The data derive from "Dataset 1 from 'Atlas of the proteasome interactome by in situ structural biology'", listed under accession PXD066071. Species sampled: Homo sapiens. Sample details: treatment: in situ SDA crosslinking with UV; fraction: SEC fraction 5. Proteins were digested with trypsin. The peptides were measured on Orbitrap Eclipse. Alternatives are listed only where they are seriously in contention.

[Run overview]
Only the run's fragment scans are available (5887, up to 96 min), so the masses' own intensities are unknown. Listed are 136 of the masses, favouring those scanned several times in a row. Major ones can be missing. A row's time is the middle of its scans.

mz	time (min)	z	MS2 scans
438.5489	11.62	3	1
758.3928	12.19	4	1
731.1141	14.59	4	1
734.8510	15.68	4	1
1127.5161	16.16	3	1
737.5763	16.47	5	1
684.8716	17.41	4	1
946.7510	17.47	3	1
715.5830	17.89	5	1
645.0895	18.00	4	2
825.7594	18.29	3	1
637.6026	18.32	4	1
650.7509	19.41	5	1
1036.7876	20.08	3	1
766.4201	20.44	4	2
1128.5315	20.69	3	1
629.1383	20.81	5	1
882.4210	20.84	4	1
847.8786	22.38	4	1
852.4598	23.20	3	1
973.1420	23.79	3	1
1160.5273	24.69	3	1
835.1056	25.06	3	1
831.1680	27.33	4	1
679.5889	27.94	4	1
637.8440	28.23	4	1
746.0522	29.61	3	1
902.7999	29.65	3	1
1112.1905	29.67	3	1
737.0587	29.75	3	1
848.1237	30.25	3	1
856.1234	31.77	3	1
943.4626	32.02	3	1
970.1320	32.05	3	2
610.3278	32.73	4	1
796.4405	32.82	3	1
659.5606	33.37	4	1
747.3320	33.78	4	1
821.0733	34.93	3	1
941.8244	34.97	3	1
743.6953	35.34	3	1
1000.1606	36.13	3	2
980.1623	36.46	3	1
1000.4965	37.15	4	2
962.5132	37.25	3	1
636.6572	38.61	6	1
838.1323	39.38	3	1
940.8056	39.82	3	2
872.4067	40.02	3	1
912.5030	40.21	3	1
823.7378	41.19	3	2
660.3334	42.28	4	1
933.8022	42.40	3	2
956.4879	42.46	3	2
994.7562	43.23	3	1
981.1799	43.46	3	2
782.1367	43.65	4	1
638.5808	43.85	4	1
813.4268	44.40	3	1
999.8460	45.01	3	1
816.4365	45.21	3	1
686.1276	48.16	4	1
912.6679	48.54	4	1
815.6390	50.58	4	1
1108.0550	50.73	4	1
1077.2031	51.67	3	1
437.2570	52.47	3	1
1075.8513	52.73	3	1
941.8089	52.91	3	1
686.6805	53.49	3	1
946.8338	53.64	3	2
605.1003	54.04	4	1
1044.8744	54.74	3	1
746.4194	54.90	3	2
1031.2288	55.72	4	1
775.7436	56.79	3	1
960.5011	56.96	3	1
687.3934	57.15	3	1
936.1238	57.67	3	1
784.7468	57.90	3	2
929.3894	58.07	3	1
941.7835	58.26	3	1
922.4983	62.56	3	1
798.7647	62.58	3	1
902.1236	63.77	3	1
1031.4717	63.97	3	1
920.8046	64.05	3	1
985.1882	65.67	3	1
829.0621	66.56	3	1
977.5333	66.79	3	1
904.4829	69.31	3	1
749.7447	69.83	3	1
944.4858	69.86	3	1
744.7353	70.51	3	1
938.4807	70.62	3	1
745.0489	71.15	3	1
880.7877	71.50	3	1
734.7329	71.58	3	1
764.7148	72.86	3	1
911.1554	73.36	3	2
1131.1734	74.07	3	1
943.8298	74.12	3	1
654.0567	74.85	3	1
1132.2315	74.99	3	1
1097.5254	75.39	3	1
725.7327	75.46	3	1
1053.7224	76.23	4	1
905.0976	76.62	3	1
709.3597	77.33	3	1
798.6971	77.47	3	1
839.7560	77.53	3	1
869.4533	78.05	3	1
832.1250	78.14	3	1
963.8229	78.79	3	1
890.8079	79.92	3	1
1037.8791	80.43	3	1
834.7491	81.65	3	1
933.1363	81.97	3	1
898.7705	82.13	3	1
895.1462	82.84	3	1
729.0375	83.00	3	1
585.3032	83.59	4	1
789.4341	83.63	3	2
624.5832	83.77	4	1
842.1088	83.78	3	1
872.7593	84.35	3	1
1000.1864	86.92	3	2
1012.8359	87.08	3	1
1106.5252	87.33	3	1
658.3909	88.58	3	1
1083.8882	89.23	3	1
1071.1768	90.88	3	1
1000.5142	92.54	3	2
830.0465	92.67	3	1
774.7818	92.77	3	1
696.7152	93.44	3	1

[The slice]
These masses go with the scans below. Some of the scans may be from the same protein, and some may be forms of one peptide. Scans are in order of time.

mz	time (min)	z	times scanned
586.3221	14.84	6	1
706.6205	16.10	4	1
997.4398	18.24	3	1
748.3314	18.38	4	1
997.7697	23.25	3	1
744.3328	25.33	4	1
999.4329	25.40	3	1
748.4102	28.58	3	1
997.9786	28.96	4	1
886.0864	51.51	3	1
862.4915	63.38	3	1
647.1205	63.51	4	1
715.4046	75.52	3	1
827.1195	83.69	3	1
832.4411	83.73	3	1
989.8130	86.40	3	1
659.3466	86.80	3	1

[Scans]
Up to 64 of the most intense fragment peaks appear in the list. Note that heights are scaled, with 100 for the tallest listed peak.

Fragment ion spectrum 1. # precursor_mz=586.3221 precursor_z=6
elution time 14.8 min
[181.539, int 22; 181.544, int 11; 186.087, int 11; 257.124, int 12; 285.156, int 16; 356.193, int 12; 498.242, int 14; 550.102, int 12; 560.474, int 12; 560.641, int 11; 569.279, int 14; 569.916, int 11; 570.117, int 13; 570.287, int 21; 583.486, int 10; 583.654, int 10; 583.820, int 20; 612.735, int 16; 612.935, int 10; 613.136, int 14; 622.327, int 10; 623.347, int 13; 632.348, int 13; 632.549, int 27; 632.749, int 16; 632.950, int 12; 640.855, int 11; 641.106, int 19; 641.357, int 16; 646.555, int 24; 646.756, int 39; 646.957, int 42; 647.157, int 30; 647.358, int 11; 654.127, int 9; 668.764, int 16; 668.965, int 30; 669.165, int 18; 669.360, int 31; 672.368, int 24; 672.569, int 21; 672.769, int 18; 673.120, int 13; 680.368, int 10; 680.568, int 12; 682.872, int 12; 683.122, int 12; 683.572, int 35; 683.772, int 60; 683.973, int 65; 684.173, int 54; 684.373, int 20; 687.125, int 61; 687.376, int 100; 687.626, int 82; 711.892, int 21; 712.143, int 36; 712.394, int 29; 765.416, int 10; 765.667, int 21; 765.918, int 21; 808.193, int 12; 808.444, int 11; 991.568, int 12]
Proposed sequence: VGQAVDVVGQAGKPKTITGFQTHTTPVLLAHGER
Est. probability: 60%
Other possibilities: another sequence or form (40%)
Identified fragments: y4 at 498.242, y5 at 569.279, y9 at 991.568, y17^3+ at 622.327, b3 at 285.156, b4 at 356.193, b6 at 570.287, b7 at 669.360, a7 at 641.357, p-17^6+ at 583.486, p-17^6+ M+1 at 583.654, p-17^6+ M+2 at 583.820

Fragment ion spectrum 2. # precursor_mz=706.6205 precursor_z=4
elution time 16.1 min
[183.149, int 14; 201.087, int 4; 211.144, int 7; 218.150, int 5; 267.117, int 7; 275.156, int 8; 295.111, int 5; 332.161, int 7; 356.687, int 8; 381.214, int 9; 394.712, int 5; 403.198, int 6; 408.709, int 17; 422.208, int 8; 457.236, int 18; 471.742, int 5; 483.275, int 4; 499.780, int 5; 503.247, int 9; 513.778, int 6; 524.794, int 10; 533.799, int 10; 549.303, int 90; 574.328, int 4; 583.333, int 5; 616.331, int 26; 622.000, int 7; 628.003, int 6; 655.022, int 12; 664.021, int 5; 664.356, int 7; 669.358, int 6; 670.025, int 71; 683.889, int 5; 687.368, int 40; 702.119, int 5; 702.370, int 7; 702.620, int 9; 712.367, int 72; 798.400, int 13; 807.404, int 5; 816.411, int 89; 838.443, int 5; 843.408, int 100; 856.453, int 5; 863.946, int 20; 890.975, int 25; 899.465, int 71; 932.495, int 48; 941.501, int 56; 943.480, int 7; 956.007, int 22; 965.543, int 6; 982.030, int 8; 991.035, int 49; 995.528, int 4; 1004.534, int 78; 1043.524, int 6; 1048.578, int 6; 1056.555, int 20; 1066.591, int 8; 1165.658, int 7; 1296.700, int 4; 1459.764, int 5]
Proposed sequence: SGKTELAEPIAIRPTSETVMYPAYAK
Est. probability: 99%
Identified fragments: y2 at 218.150, y3 at 381.214, y5 at 549.303, y5^2+ at 275.156, y6 at 712.367, y6^2+ at 356.687, y7 at 843.408, y7^2+ at 422.208, y8^2+ at 471.742, y9 at 1043.524, y14^2+ at 807.404, y15^2+ at 863.946, y16^2+ at 899.465, y17^2+ at 956.007, y18^2+ at 1004.534, y18^3+ at 670.025, b5 at 503.247, b6 at 616.331, b7 at 687.368, b8 at 816.411, b8^2+ at 408.709, b9^2+ at 457.236, b10^2+ at 513.778, b13^2+ at 683.889, b17^2+ at 890.975, b18^2+ at 941.501, b18^3+ at 628.003, b19^2+ at 991.035, b20^2+ at 1056.555, y18-18^2+ at 995.528, b7-18 at 669.358, b8-18 at 798.400, b18-18^2+ at 932.495, b19-18^2+ at 982.030, p-18^4+ at 702.119, p-17^4+ at 702.370, internal-PI-28 at 183.149, internal-AE at 201.087, internal-PI at 211.144, internal-MY-28 at 267.117, internal-MY at 295.111, internal-YPA at 332.161, internal-PAYA at 403.198, p-17^4+ M+1 at 702.620

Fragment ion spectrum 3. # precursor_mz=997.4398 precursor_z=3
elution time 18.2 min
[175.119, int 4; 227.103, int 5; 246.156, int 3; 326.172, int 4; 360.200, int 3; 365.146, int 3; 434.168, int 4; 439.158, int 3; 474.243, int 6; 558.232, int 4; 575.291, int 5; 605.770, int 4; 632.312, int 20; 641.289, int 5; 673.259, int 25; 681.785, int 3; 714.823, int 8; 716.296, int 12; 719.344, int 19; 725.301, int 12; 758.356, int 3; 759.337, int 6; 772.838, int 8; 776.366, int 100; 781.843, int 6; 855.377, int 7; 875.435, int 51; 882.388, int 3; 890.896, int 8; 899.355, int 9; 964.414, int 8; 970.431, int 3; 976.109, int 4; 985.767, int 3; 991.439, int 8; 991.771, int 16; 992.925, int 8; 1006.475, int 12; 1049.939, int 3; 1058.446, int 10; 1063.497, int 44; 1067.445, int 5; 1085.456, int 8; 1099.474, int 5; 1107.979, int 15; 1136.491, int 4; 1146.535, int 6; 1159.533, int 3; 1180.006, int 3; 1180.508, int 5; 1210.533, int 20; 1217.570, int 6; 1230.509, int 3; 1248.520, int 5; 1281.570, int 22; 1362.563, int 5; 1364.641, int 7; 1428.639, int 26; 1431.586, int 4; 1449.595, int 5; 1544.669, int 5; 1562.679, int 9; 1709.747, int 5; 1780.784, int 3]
Proposed sequence: FSHDADPEVSYNSIFAM(+15.99)GMVGSGTNNAR
Est. probability: 99%
Identified fragments: y1 at 175.119, y2 at 246.156, y3 at 360.200, y4 at 474.243, y5 at 575.291, y6 at 632.312, y7 at 719.344, y8 at 776.366, y9 at 875.435, y10 at 1006.475, y11 at 1063.497, y12 at 1210.533, y12^2+ at 605.770, y13 at 1281.570, y13^2+ at 641.289, y14 at 1428.639, y14^2+ at 714.823, y22^2+ at 1159.533, b5 at 558.232, b6 at 673.259, b8 at 899.355, b10 at 1085.456, b11 at 1248.520, b12 at 1362.563, b12^2+ at 681.785, b13 at 1449.595, b13^2+ at 725.301, b14 at 1562.679, b14^2+ at 781.843, b15 at 1709.747, b15^2+ at 855.377, b16 at 1780.784, b16^2+ at 890.896, b17^2+ at 964.414, b18^2+ at 992.925, b19^2+ at 1058.446, b20^2+ at 1107.979, b21^2+ at 1136.491, b22^2+ at 1180.006, y8-18 at 758.356, y8-17 at 759.337, y12-64 at 1146.535, y13-64 at 1217.570, y14-64 at 1364.641, b10-18 at 1067.445, b11-18 at 1230.509, b13-18 at 1431.586, b13-18^2+ at 716.296, b14-18 at 1544.669, b14-18^2+ at 772.838, b16-17^2+ at 882.388, b19-17^2+ at 1049.939, b20-17^2+ at 1099.474, p-64^3+ at 976.109, p-18^3+ at 991.439, p-17^3+ at 991.771, internal-PE at 227.103, internal-PEV at 326.172, internal-SYN at 365.146, internal-HDAD at 439.158, b22^2+ M+1 at 1180.508

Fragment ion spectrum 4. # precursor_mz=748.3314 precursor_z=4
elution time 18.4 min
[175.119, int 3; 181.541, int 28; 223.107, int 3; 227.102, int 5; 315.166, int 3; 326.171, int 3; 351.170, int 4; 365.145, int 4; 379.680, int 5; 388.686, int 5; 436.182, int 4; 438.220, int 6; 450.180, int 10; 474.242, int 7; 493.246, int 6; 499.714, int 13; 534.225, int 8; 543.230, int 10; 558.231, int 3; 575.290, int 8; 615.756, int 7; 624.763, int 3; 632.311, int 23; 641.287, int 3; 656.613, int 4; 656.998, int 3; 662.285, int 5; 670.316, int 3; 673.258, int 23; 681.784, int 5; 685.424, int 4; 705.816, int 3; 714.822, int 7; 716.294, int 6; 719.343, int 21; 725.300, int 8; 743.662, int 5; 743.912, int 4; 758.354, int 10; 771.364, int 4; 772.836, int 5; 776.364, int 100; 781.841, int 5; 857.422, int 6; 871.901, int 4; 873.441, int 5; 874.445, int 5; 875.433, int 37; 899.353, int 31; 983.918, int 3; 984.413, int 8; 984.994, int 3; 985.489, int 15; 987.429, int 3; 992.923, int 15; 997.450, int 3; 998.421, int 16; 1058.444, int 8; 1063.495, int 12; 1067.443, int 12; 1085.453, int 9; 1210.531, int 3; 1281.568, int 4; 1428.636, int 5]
Same neutral mass as scan 3, at another charge and at about the same time. The peaks in common include scan 3's y8, y9, y11, y12, y13, y13^2+, y14 and y14^2+.
Proposed sequence: FSHDADPEVSYNSIFAM(+15.99)GMVGSGTNNAR
Est. probability: 99%
Identified fragments: y1 at 175.119, y4 at 474.242, y5 at 575.290, y6 at 632.311, y7 at 719.343, y8 at 776.364, y8^2+ at 388.686, y9 at 875.433, y9^2+ at 438.220, y11 at 1063.495, y12 at 1210.531, y13 at 1281.568, y13^2+ at 641.287, y14 at 1428.636, y14^2+ at 714.822, y15^2+ at 771.364, y17^2+ at 871.901, b5 at 558.231, b6 at 673.258, b8 at 899.353, b8^2+ at 450.180, b9 at 998.421, b9^2+ at 499.714, b10 at 1085.453, b10^2+ at 543.230, b11^2+ at 624.763, b12^2+ at 681.784, b13^2+ at 725.300, b14^2+ at 781.841, b18^2+ at 992.923, b19^2+ at 1058.444, y7-18^2+ at 351.170, y8-18 at 758.354, y8-18^2+ at 379.680, y9-18 at 857.422, y14-18^2+ at 705.816, b10-18 at 1067.443, b10-18^2+ at 534.225, b11-18^2+ at 615.756, b13-18^2+ at 716.294, b14-18^2+ at 772.836, b18-18^2+ at 983.918, b18-17^2+ at 984.413, internal-PE at 227.102, internal-NSI at 315.166, internal-PEV at 326.171, internal-SYN at 365.145

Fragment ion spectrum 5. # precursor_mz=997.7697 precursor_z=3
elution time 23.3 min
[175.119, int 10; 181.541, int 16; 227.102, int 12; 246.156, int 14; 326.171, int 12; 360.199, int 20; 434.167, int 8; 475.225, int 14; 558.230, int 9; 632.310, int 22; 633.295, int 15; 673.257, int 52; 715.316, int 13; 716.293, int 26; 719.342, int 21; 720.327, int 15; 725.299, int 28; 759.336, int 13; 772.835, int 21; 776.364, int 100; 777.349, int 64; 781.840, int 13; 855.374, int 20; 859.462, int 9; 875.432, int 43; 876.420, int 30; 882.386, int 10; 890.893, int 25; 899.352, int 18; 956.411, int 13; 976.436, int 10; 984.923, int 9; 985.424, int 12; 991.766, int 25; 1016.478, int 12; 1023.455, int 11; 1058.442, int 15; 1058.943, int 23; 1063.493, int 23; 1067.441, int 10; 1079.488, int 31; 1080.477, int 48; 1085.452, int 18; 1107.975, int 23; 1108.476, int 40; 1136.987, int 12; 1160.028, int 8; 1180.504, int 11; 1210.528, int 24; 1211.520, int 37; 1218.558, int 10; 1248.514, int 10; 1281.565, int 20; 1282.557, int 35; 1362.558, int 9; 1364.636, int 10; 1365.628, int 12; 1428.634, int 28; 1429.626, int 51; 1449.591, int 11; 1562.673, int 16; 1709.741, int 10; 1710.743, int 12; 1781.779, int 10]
Relative to scan 3, this peptide measures about 0.99 Da heavier. The peaks in common include scan 3's b15, b15^2+, b16^2+, b19^2+, b20^2+, y1, y2 and y3. Shifted by that mass: scan 3's y4 to 475.225, y6 to 633.295, y7 to 720.327, y8 to 777.349, y9 to 876.420.
Proposed sequence: FSHDADPEVSYNSIFAMGM(+15.99)VGSGTN(+0.98)NAR
Est. probability: 90%
Other possibilities: FSHDADPEVSYNSIFAMGM(+15.99)VGSGTNN(+0.98)AR (10%)
Identified fragments (first sequence): y1 at 175.119, y2 at 246.156, y3 at 360.199, y4 at 475.225, y6 at 633.295, y7 at 720.327, y8 at 777.349, y9 at 876.420, y10 at 1023.455, y11 at 1080.477, y12 at 1211.520, y13 at 1282.557, y14 at 1429.626, y14^2+ at 715.316, y22^2+ at 1160.028, b5 at 558.230, b6 at 673.257, b8 at 899.352, b10 at 1085.452, b11 at 1248.514, b12 at 1362.558, b13 at 1449.591, b13^2+ at 725.299, b14 at 1562.673, b14^2+ at 781.840, b15 at 1709.741, b15^2+ at 855.374, b16^2+ at 890.893, b17^2+ at 956.411, b18^2+ at 984.923, b19^2+ at 1058.442, b20^2+ at 1107.975, y8-18 at 759.336, y11-64 at 1016.478, y13-64 at 1218.558, y14-64 at 1365.628, b10-18 at 1067.441, b13-18^2+ at 716.293, b14-18^2+ at 772.835, b16-17^2+ at 882.386, p-64^3+ at 976.436, p-18^3+ at 991.766, internal-PE at 227.102, internal-PEV at 326.171, b18^2+ M+1 at 985.424, b19^2+ M+1 at 1058.943, b20^2+ M+1 at 1108.476, b15 M+1 at 1710.743

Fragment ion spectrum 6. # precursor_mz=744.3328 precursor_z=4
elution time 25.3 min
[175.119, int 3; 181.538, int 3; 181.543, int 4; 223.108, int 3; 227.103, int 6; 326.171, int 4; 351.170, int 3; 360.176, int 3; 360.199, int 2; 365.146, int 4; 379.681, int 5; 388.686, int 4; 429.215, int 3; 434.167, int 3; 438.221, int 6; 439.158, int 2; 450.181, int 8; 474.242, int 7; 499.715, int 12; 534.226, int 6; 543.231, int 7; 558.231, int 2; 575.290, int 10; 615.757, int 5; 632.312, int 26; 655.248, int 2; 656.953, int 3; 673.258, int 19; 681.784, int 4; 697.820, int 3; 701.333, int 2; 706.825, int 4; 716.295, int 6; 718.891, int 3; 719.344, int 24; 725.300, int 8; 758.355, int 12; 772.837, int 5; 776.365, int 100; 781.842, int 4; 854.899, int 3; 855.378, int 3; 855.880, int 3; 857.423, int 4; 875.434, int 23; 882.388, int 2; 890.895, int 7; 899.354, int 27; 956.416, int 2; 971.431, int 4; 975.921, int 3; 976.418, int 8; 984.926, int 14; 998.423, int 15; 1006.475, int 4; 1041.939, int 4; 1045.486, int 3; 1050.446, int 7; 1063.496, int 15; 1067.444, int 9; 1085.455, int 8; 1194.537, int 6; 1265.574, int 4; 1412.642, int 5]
Relative to scan 4, the neutral mass is about 15.99 Da lighter. Recurring here: scan 4's y5, y6, y7, y8, y8^2+, y9, y9^2+ and y11. Moved by the same mass, divided by the ion's charge: scan 4's b18^2+ to 984.926, b19^2+ to 1050.446, y12 to 1194.537, y13 to 1265.574, y14 to 1412.642.
Proposed sequence: FSHDADPEVSYNSIFAMGMVGSGTNNAR
Est. probability: 99%
Identified fragments: y1 at 175.119, y3 at 360.199, y4 at 474.242, y5 at 575.290, y6 at 632.312, y7 at 719.344, y7^2+ at 360.176, y8 at 776.365, y8^2+ at 388.686, y9 at 875.434, y9^2+ at 438.221, y10 at 1006.475, y11 at 1063.496, y12 at 1194.537, y13 at 1265.574, y14 at 1412.642, y14^2+ at 706.825, b5 at 558.231, b6 at 673.258, b8 at 899.354, b8^2+ at 450.181, b9 at 998.423, b9^2+ at 499.715, b10 at 1085.455, b10^2+ at 543.231, b12^2+ at 681.784, b13^2+ at 725.300, b14^2+ at 781.842, b15^2+ at 855.378, b16^2+ at 890.895, b17^2+ at 956.416, b18^2+ at 984.926, b19^2+ at 1050.446, y7-18 at 701.333, y7-18^2+ at 351.170, y8-18 at 758.355, y8-18^2+ at 379.681, y9-18 at 857.423, y9-18^2+ at 429.215, y11-18 at 1045.486, y14-18^2+ at 697.820, y17-18^2+ at 854.899, b6-18 at 655.248, b10-18 at 1067.444, b10-18^2+ at 534.226, b11-18^2+ at 615.757, b13-18^2+ at 716.295, b14-18^2+ at 772.837, b16-17^2+ at 882.388, b18-18^2+ at 975.921, b18-17^2+ at 976.418, b19-17^2+ at 1041.939, internal-PE at 227.103, internal-PEV at 326.171, internal-SYN at 365.146, internal-HDAD at 439.158, b15^2+ M+1 at 855.880

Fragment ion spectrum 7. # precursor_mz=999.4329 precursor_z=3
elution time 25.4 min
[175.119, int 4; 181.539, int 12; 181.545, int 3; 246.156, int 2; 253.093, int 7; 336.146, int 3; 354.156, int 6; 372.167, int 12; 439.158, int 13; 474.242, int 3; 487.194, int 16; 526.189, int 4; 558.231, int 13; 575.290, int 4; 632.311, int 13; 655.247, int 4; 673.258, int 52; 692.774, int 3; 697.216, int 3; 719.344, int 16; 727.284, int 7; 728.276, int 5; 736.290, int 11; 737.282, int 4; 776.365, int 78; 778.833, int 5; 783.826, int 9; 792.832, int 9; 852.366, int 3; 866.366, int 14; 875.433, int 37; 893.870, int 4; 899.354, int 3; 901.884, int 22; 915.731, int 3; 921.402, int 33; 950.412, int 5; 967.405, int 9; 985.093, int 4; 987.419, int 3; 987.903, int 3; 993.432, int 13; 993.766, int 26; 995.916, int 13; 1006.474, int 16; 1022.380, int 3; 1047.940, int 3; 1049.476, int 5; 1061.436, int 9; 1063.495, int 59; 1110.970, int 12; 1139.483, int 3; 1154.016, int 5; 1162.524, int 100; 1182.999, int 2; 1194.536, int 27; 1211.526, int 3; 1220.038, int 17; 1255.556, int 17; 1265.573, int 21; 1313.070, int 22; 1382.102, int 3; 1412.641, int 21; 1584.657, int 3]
Proposed sequence: none found

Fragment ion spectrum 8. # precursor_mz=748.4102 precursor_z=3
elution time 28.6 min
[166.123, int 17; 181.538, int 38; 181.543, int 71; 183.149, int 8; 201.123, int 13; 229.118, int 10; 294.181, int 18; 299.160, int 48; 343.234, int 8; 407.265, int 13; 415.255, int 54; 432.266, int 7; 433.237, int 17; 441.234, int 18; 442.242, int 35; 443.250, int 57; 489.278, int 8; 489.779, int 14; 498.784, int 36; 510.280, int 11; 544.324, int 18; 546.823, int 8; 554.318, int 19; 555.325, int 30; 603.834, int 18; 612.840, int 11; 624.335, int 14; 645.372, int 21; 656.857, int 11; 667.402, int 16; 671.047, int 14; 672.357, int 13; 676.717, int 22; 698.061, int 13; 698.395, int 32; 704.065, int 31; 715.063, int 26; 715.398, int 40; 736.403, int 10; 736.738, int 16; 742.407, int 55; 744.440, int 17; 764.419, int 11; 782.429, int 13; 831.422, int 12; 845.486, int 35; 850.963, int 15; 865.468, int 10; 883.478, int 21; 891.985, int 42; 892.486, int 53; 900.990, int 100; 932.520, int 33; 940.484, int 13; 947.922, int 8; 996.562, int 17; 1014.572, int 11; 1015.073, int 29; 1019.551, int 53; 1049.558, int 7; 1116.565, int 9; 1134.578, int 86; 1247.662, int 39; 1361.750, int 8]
Proposed sequence: unidentified

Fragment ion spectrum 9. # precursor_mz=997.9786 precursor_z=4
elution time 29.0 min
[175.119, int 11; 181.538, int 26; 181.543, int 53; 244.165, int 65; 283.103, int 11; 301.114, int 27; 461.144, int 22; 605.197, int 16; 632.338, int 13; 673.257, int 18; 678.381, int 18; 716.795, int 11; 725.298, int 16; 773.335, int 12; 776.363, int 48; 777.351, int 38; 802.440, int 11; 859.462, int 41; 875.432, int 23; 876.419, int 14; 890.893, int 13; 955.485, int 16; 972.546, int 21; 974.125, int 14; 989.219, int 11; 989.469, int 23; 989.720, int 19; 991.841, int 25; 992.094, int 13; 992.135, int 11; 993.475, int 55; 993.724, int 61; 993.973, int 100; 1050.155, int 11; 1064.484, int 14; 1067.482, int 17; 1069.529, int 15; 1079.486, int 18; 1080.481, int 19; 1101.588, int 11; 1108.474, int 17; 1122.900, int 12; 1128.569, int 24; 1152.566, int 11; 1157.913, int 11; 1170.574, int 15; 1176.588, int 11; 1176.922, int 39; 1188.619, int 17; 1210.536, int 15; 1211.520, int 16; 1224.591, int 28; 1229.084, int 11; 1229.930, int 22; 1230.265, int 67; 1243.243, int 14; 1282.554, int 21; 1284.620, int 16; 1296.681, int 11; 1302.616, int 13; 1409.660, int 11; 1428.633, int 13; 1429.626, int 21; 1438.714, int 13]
Proposed sequence: LNILDTLSKFSHDADPEVSYNSIFAMGM(+15.99)VGSGTNNAR with an M+1 precursor
Est. probability: 55%
Other possibilities: another sequence or form (45%)
Identified fragments: y1 at 175.119, y8 at 776.363, y9 at 875.432, y11 at 1079.486, y12 at 1210.536, y14 at 1428.633, b27^3+ at 989.469, p-17^4+ at 993.475, p-17^4+ M+1 at 993.724, p-17^4+ M+2 at 993.973, y11 M+1 at 1080.481, y14 M+1 at 1429.626

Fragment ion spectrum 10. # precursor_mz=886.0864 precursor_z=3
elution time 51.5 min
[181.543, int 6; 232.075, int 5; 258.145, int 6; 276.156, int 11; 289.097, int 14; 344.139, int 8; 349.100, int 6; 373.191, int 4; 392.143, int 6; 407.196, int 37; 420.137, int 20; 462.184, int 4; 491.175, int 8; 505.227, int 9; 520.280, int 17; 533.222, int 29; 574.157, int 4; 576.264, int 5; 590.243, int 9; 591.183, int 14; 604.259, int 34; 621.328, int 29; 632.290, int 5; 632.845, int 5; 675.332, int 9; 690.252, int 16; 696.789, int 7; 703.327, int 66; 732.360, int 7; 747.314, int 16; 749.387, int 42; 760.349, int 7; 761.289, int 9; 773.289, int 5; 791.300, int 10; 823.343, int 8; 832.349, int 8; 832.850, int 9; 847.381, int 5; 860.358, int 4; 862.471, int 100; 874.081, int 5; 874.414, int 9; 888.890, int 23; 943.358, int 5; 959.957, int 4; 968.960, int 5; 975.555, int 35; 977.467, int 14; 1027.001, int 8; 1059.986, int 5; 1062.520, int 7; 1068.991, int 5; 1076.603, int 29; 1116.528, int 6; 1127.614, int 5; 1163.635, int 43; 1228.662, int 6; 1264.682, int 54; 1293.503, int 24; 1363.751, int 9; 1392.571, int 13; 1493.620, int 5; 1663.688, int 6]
Proposed sequence: AC(+57.02)GMIAVGSC(+57.02)NGDVTSTILQTIMEK
Est. probability: 99%
Identified fragments: y2 at 276.156, y3 at 407.196, y4 at 520.280, y5 at 621.328, y6 at 749.387, y7 at 862.471, y8 at 975.555, y9 at 1076.603, y10 at 1163.635, y11 at 1264.682, y11^2+ at 632.845, y12 at 1363.751, y18^2+ at 977.467, y19^2+ at 1027.001, y20^2+ at 1062.520, b2 at 232.075, b3 at 289.097, b4 at 420.137, b5 at 533.222, b6 at 604.259, b7 at 703.327, b8 at 760.349, b9 at 847.381, b13 at 1293.503, b14 at 1392.571, b15 at 1493.620, y2-18 at 258.145, y6-17 at 732.360, y18-17^2+ at 968.960, b17-18 at 1663.688, a4 at 392.143, a5 at 505.227, a6 at 576.264, a7 at 675.332, internal-C(+57.02)GM at 349.100, internal-GMIA at 373.191, internal-C(+57.02)GMI at 462.184

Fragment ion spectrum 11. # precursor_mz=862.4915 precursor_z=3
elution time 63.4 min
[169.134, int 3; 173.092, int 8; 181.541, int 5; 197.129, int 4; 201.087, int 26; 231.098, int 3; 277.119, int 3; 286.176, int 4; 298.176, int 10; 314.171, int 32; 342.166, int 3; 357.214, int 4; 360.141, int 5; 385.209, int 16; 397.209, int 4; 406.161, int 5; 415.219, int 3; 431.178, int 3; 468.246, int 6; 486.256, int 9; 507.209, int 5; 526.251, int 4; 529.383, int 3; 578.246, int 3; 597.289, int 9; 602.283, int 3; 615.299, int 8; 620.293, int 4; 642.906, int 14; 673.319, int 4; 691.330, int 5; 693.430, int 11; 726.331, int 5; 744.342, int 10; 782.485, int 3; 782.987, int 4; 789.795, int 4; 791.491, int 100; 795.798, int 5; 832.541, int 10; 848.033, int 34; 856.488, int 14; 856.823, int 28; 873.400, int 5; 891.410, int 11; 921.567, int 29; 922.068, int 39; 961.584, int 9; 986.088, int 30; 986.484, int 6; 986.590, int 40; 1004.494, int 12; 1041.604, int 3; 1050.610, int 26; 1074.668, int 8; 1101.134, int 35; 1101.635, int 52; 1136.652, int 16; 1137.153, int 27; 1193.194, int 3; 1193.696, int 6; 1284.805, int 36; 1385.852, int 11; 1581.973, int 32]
Proposed sequence: AELATEEFLPVTPILEGFVILRK
Est. probability: 99%
Identified fragments: y4 at 529.383, y7 at 832.541, y8 at 961.584, y9 at 1074.668, y11 at 1284.805, y11^2+ at 642.906, y12 at 1385.852, y12^2+ at 693.430, y14 at 1581.973, y14^2+ at 791.491, y15^2+ at 848.033, y16^2+ at 921.567, y17^2+ at 986.088, y18^2+ at 1050.610, y19^2+ at 1101.134, y20^2+ at 1136.652, y21^2+ at 1193.194, y21^3+ at 795.798, b2 at 201.087, b3 at 314.171, b4 at 385.209, b5 at 486.256, b6 at 615.299, b7 at 744.342, b8 at 891.410, b9 at 1004.494, y14-18^2+ at 782.485, y18-18^2+ at 1041.604, b5-18 at 468.246, b6-18 at 597.289, b7-18 at 726.331, b8-18 at 873.400, b9-18 at 986.484, a2 at 173.092, a3 at 286.176, a4 at 357.214, p-18^3+ at 856.488, p-17^3+ at 856.823, internal-PV-28 at 169.134, internal-PV at 197.129, internal-TE at 231.098, internal-EF at 277.119, internal-PVT at 298.176, internal-TEE at 360.141, internal-EEF at 406.161, internal-ELAT at 415.219, internal-ATEE at 431.178, internal-TEEF at 507.209, y14-18^2+ M+1 at 782.987, y16^2+ M+1 at 922.068, y17^2+ M+1 at 986.590, y19^2+ M+1 at 1101.635, y20^2+ M+1 at 1137.153, y21^2+ M+1 at 1193.696

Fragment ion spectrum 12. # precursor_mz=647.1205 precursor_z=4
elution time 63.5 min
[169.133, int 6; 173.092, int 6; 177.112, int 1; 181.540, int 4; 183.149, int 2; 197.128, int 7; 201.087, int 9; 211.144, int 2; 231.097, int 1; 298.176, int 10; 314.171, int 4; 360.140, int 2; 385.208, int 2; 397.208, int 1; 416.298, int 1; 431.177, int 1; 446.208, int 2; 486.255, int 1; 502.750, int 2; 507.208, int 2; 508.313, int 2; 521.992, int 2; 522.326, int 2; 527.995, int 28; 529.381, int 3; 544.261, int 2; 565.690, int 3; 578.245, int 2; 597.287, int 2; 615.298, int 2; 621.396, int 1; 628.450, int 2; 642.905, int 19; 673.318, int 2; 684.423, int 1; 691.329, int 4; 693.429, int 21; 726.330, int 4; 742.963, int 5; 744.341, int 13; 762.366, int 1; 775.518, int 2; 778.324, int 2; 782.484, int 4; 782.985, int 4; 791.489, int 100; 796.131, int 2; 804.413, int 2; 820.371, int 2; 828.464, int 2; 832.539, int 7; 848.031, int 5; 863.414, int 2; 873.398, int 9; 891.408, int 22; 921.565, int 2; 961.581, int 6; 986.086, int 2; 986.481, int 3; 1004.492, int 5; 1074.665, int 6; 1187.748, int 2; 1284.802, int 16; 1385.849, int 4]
Same neutral mass as scan 11, at another charge and at about the same time. The peaks in common include that scan's y11, y11^2+, y12, y12^2+, y14^2+, y15^2+, y16^2+ and y17^2+.
Proposed sequence: AELATEEFLPVTPILEGFVILRK
Est. probability: 99%
Identified fragments: y3 at 416.298, y4 at 529.381, y5 at 628.450, y6 at 775.518, y7 at 832.539, y8 at 961.581, y9 at 1074.665, y10 at 1187.748, y11 at 1284.802, y11^2+ at 642.905, y12 at 1385.849, y12^2+ at 693.429, y13^2+ at 742.963, y14^2+ at 791.489, y14^3+ at 527.995, y15^2+ at 848.031, y15^3+ at 565.690, y16^2+ at 921.565, y17^2+ at 986.086, b2 at 201.087, b3 at 314.171, b4 at 385.208, b5 at 486.255, b6 at 615.298, b7 at 744.341, b8 at 891.408, b9 at 1004.492, y12-18^2+ at 684.423, y14-18^2+ at 782.484, b6-18 at 597.287, b7-18 at 726.330, b8-18 at 873.398, b9-18 at 986.481, a2 at 173.092, a8 at 863.414, internal-PV-28 at 169.133, internal-LP-28 at 183.149, internal-PV at 197.128, internal-LP at 211.144, internal-TE at 231.097, internal-PVT at 298.176, internal-TEE at 360.140, internal-ATEE at 431.177, internal-TEEF at 507.208, internal-PVTPI at 508.313, internal-PVTPIL at 621.396, y14-18^2+ M+1 at 782.985

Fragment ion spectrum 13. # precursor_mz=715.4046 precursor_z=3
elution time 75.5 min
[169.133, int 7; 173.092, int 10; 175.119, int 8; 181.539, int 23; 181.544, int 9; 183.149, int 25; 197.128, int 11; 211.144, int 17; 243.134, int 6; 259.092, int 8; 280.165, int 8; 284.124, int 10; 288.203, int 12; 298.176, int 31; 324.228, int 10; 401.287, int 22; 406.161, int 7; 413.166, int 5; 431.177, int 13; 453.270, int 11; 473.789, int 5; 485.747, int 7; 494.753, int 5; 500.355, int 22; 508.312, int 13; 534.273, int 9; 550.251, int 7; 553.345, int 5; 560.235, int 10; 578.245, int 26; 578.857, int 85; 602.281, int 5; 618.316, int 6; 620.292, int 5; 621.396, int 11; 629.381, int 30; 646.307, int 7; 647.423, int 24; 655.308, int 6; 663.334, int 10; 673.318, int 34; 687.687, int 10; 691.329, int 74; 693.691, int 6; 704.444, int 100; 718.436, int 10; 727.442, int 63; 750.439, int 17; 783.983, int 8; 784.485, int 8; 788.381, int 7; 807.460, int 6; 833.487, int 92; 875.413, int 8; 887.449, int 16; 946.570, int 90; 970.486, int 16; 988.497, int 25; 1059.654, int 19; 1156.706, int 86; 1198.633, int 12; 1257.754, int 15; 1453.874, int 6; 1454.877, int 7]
Proposed sequence: ATEEFLPVTPILEGFVILR
Est. probability: 99%
Identified fragments: y1 at 175.119, y2 at 288.203, y3 at 401.287, y4 at 500.355, y5 at 647.423, y6 at 704.444, y7 at 833.487, y8 at 946.570, y8^2+ at 473.789, y9 at 1059.654, y10 at 1156.706, y10^2+ at 578.857, y11 at 1257.754, y11^2+ at 629.381, y13 at 1453.874, y13^2+ at 727.442, y14^2+ at 783.983, b2 at 173.092, b4 at 431.177, b5 at 578.245, b6 at 691.329, b7 at 788.381, b8 at 887.449, b9 at 988.497, b11 at 1198.633, y13-18^2+ at 718.436, b3-18 at 284.124, b4-18 at 413.166, b5-18 at 560.235, b6-18 at 673.318, b9-18 at 970.486, a5 at 550.251, a6 at 663.334, internal-PV-28 at 169.133, internal-LP-28 at 183.149, internal-PV at 197.128, internal-LP at 211.144, internal-LE at 243.134, internal-EE at 259.092, internal-PVT-18 at 280.165, internal-PVT at 298.176, internal-PIL at 324.228, internal-EEF at 406.161, internal-PILE at 453.270, internal-PVTPI at 508.312, internal-PVTPIL at 621.396, y14^2+ M+1 at 784.485, y13 M+1 at 1454.877

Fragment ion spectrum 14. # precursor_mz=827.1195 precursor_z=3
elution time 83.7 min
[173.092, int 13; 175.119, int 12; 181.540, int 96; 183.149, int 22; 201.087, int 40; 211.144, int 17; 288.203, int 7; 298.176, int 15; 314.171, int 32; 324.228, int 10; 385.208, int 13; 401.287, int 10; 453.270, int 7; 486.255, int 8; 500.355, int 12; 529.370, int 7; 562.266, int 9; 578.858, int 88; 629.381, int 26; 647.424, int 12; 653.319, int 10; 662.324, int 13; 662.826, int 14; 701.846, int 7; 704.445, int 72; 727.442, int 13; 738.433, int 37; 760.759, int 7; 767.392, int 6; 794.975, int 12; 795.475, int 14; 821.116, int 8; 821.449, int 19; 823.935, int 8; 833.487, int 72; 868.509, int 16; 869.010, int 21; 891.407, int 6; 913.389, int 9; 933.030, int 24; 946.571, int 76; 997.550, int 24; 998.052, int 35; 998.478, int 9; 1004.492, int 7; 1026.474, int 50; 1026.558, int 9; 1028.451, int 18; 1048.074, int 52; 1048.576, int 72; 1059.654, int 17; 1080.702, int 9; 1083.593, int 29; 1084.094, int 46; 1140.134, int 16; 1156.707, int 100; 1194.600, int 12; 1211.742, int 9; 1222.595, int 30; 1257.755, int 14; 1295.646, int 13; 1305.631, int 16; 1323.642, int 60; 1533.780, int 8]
Proposed sequence: unidentified

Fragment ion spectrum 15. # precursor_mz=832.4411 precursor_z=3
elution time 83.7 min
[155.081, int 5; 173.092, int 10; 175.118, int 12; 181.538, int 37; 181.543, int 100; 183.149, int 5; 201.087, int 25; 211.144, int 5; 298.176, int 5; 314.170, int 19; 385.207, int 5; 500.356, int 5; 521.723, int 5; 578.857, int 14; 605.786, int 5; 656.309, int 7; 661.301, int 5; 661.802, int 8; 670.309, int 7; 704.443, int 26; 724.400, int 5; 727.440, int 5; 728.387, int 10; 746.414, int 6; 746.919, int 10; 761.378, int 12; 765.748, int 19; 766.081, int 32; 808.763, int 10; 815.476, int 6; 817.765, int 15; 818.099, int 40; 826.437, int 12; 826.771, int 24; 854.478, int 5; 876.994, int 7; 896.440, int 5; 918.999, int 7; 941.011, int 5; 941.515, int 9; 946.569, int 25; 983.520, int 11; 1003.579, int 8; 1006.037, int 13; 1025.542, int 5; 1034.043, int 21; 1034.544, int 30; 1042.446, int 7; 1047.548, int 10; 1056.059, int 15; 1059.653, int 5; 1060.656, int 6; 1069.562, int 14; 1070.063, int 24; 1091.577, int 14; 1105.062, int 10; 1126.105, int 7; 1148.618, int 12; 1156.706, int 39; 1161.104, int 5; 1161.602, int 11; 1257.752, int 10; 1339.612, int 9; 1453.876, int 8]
Against scan 11, the neutral mass is about 90.15 Da lighter. Recurring here: that scan's b2, b3 and b4. Moved by the same mass, divided by the ion's charge: that scan's y17^2+ to 941.011 (y16^2+ here), y19^2+ to 1056.059 (y18^2+ here), y20^2+ to 1091.577 (y19^2+ here), y21^3+ to 765.748 (y20^3+ here).
Proposed sequence: AELATEEFLPVTPILEGFVILR with a calcium ion in place of two protons (+37.947 Da) (unlocalised)
Est. probability: 90%
Identified fragments: y1 at 175.118, y4 at 500.356, y6 at 704.443, y8 at 946.569, y9 at 1059.653, y10 at 1156.706, y10^2+ at 578.857, y11 at 1257.752, y13 at 1453.876, y13^2+ at 727.440, y16^2+ at 941.011, y18^2+ at 1056.059, y19^2+ at 1091.577, y20^3+ at 765.748, y21^3+ at 808.763, b2 at 201.087, b3 at 314.170, b4 at 385.207, b9 at 1042.446, b12 at 1339.612, y7-18 at 815.476, y18-17^2+ at 1047.548, a2 at 173.092, p-18^3+ at 826.437, p-17^3+ at 826.771, internal-PVT at 298.176, y20^3+ M+1 at 766.081, y16^2+ M+1 at 941.515, y9 M+1 at 1060.656

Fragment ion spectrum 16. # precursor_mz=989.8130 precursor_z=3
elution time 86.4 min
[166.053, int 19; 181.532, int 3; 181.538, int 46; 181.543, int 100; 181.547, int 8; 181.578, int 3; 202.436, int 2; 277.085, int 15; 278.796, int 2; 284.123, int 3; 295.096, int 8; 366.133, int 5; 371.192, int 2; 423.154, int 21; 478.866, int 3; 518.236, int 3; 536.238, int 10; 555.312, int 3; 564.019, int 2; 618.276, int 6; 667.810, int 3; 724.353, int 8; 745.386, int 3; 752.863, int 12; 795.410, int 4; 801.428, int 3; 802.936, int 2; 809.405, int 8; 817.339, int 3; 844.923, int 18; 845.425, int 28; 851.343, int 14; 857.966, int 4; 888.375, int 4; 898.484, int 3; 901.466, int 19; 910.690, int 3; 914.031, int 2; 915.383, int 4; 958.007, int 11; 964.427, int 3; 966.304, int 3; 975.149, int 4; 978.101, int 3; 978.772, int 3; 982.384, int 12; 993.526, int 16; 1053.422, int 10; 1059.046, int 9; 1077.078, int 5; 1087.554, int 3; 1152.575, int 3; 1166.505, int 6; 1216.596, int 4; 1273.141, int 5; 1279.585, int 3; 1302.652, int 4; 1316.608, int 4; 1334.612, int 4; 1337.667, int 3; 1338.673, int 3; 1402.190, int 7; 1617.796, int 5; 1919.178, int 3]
Proposed sequence: EAPADMGAHQGVAVLGIALIAMGEEIGAEM(+15.99)
Est. probability: 99%
Identified fragments: y1 at 166.053, y2 at 295.096, y3 at 366.133, y4 at 423.154, y5 at 536.238, y8 at 851.343, y9 at 982.384, y10 at 1053.422, y11 at 1166.505, y12 at 1279.585, b13^2+ at 618.276, b14 at 1334.612, b14^2+ at 667.810, b15^2+ at 724.353, b16^2+ at 752.863, b17 at 1617.796, b17^2+ at 809.405, b18^2+ at 844.923, b19^2+ at 901.466, b20^2+ at 958.007, b21^2+ at 993.526, b22^2+ at 1059.046, b23^2+ at 1087.554, b25^2+ at 1216.596, b26^2+ at 1273.141, y2-18 at 277.085, b14-18 at 1316.608, internal-PAD at 284.123, internal-EIGA at 371.192, b18^2+ M+1 at 845.425

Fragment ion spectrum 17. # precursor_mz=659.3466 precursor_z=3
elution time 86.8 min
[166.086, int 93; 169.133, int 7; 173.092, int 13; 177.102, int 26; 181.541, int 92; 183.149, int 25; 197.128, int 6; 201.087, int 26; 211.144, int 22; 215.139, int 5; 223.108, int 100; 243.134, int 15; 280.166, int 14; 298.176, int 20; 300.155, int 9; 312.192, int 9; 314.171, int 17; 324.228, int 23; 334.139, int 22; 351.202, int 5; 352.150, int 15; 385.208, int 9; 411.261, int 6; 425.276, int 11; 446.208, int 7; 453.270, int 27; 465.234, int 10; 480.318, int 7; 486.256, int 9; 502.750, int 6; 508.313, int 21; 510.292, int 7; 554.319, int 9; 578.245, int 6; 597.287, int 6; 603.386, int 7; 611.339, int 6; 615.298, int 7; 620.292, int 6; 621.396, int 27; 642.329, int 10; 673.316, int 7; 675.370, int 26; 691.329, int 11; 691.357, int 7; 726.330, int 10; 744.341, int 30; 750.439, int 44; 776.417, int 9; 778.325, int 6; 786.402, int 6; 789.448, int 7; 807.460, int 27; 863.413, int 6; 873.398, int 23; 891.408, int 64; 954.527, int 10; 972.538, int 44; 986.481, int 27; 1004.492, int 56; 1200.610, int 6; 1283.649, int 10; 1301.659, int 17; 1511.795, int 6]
Compared with scan 11, the neutral mass is about 609.43 Da lighter. Shared peaks include scan 11's b2, b3, b4, b5, b6, b7, b8 and b9. Moved by the same mass: that scan's y7 to 223.108 (y2 here), y8 to 352.150 (y3 here), y9 to 465.234 (y4 here), y11 to 675.370 (y6 here), y12 to 776.417 (y7 here).
Proposed sequence: AELATEEFLPVTPILEGF
Est. probability: 99%
Identified fragments: y1 at 166.086, y2 at 223.108, y3 at 352.150, y4 at 465.234, y6 at 675.370, y7 at 776.417, y9 at 972.538, b2 at 201.087, b3 at 314.171, b4 at 385.208, b5 at 486.256, b6 at 615.298, b7 at 744.341, b8 at 891.408, b9 at 1004.492, b11 at 1200.610, b12 at 1301.659, b14 at 1511.795, y3-18 at 334.139, y9-18 at 954.527, b6-18 at 597.287, b7-18 at 726.330, b8-18 at 873.398, b9-18 at 986.481, b12-18 at 1283.649, a2 at 173.092, a8 at 863.413, internal-PV-28 at 169.133, internal-LP-28 at 183.149, internal-PV at 197.128, internal-LP at 211.144, internal-EL-28 at 215.139, internal-EL at 243.134, internal-PVT-18 at 280.166, internal-PVT at 298.176, internal-LEG at 300.155, internal-TPI at 312.192, internal-PIL at 324.228, internal-LPVT at 411.261, internal-TPIL at 425.276, internal-PILE at 453.270, internal-PVTPI at 508.313, internal-PILEG at 510.292, internal-PVTPIL at 621.396

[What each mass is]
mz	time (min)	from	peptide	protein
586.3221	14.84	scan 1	VGQAVDVVGQAGKPKTITGFQTHTTPVLLAHGER (uncertain)	PSMD2, if the peptide is right
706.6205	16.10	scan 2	SGKTELAEPIAIRPTSETVMYPAYAK	EPRS1
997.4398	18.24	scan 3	FSHDADPEVSYNSIFAM(+15.99)GMVGSGTNNAR	PSMD2
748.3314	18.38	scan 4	FSHDADPEVSYNSIFAM(+15.99)GMVGSGTNNAR	PSMD2
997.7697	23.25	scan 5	FSHDADPEVSYNSIFAMGM(+15.99)VGSGTN(+0.98)NAR (site uncertain)	PSMD2
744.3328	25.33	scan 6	FSHDADPEVSYNSIFAMGMVGSGTNNAR	PSMD2
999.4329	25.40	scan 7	unknown	-
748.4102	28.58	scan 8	unknown	-
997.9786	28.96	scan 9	LNILDTLSKFSHDADPEVSYNSIFAMGM(+15.99)VGSGTNNAR with an M+1 precursor (uncertain)	PSMD2, if the peptide is right
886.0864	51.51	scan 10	AC(+57.02)GMIAVGSC(+57.02)NGDVTSTILQTIMEK	PSMD2
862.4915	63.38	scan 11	AELATEEFLPVTPILEGFVILRK	PSMD2
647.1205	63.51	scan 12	AELATEEFLPVTPILEGFVILRK	PSMD2
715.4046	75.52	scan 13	ATEEFLPVTPILEGFVILR	PSMD2
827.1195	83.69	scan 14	unknown	-
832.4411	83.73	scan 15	AELATEEFLPVTPILEGFVILR plus a calcium ion in place of two protons (+37.947 Da), site not determined	PSMD2
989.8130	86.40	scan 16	EAPADMGAHQGVAVLGIALIAMGEEIGAEM(+15.99)	PSMD2
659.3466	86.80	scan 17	AELATEEFLPVTPILEGF	PSMD2

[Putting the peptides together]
- Scans 3, 4, 5, 6, 10, 11, 12, 13, 15, 16 and 17: 7 peptides of 26S proteasome non-ATPase regulatory subunit 2 (PSMD2, Q13200). These scans cover residues 521-545, 641-670, 713-740 and 880-902 of its 908 residues. Scans 1 and 9 may belong here too.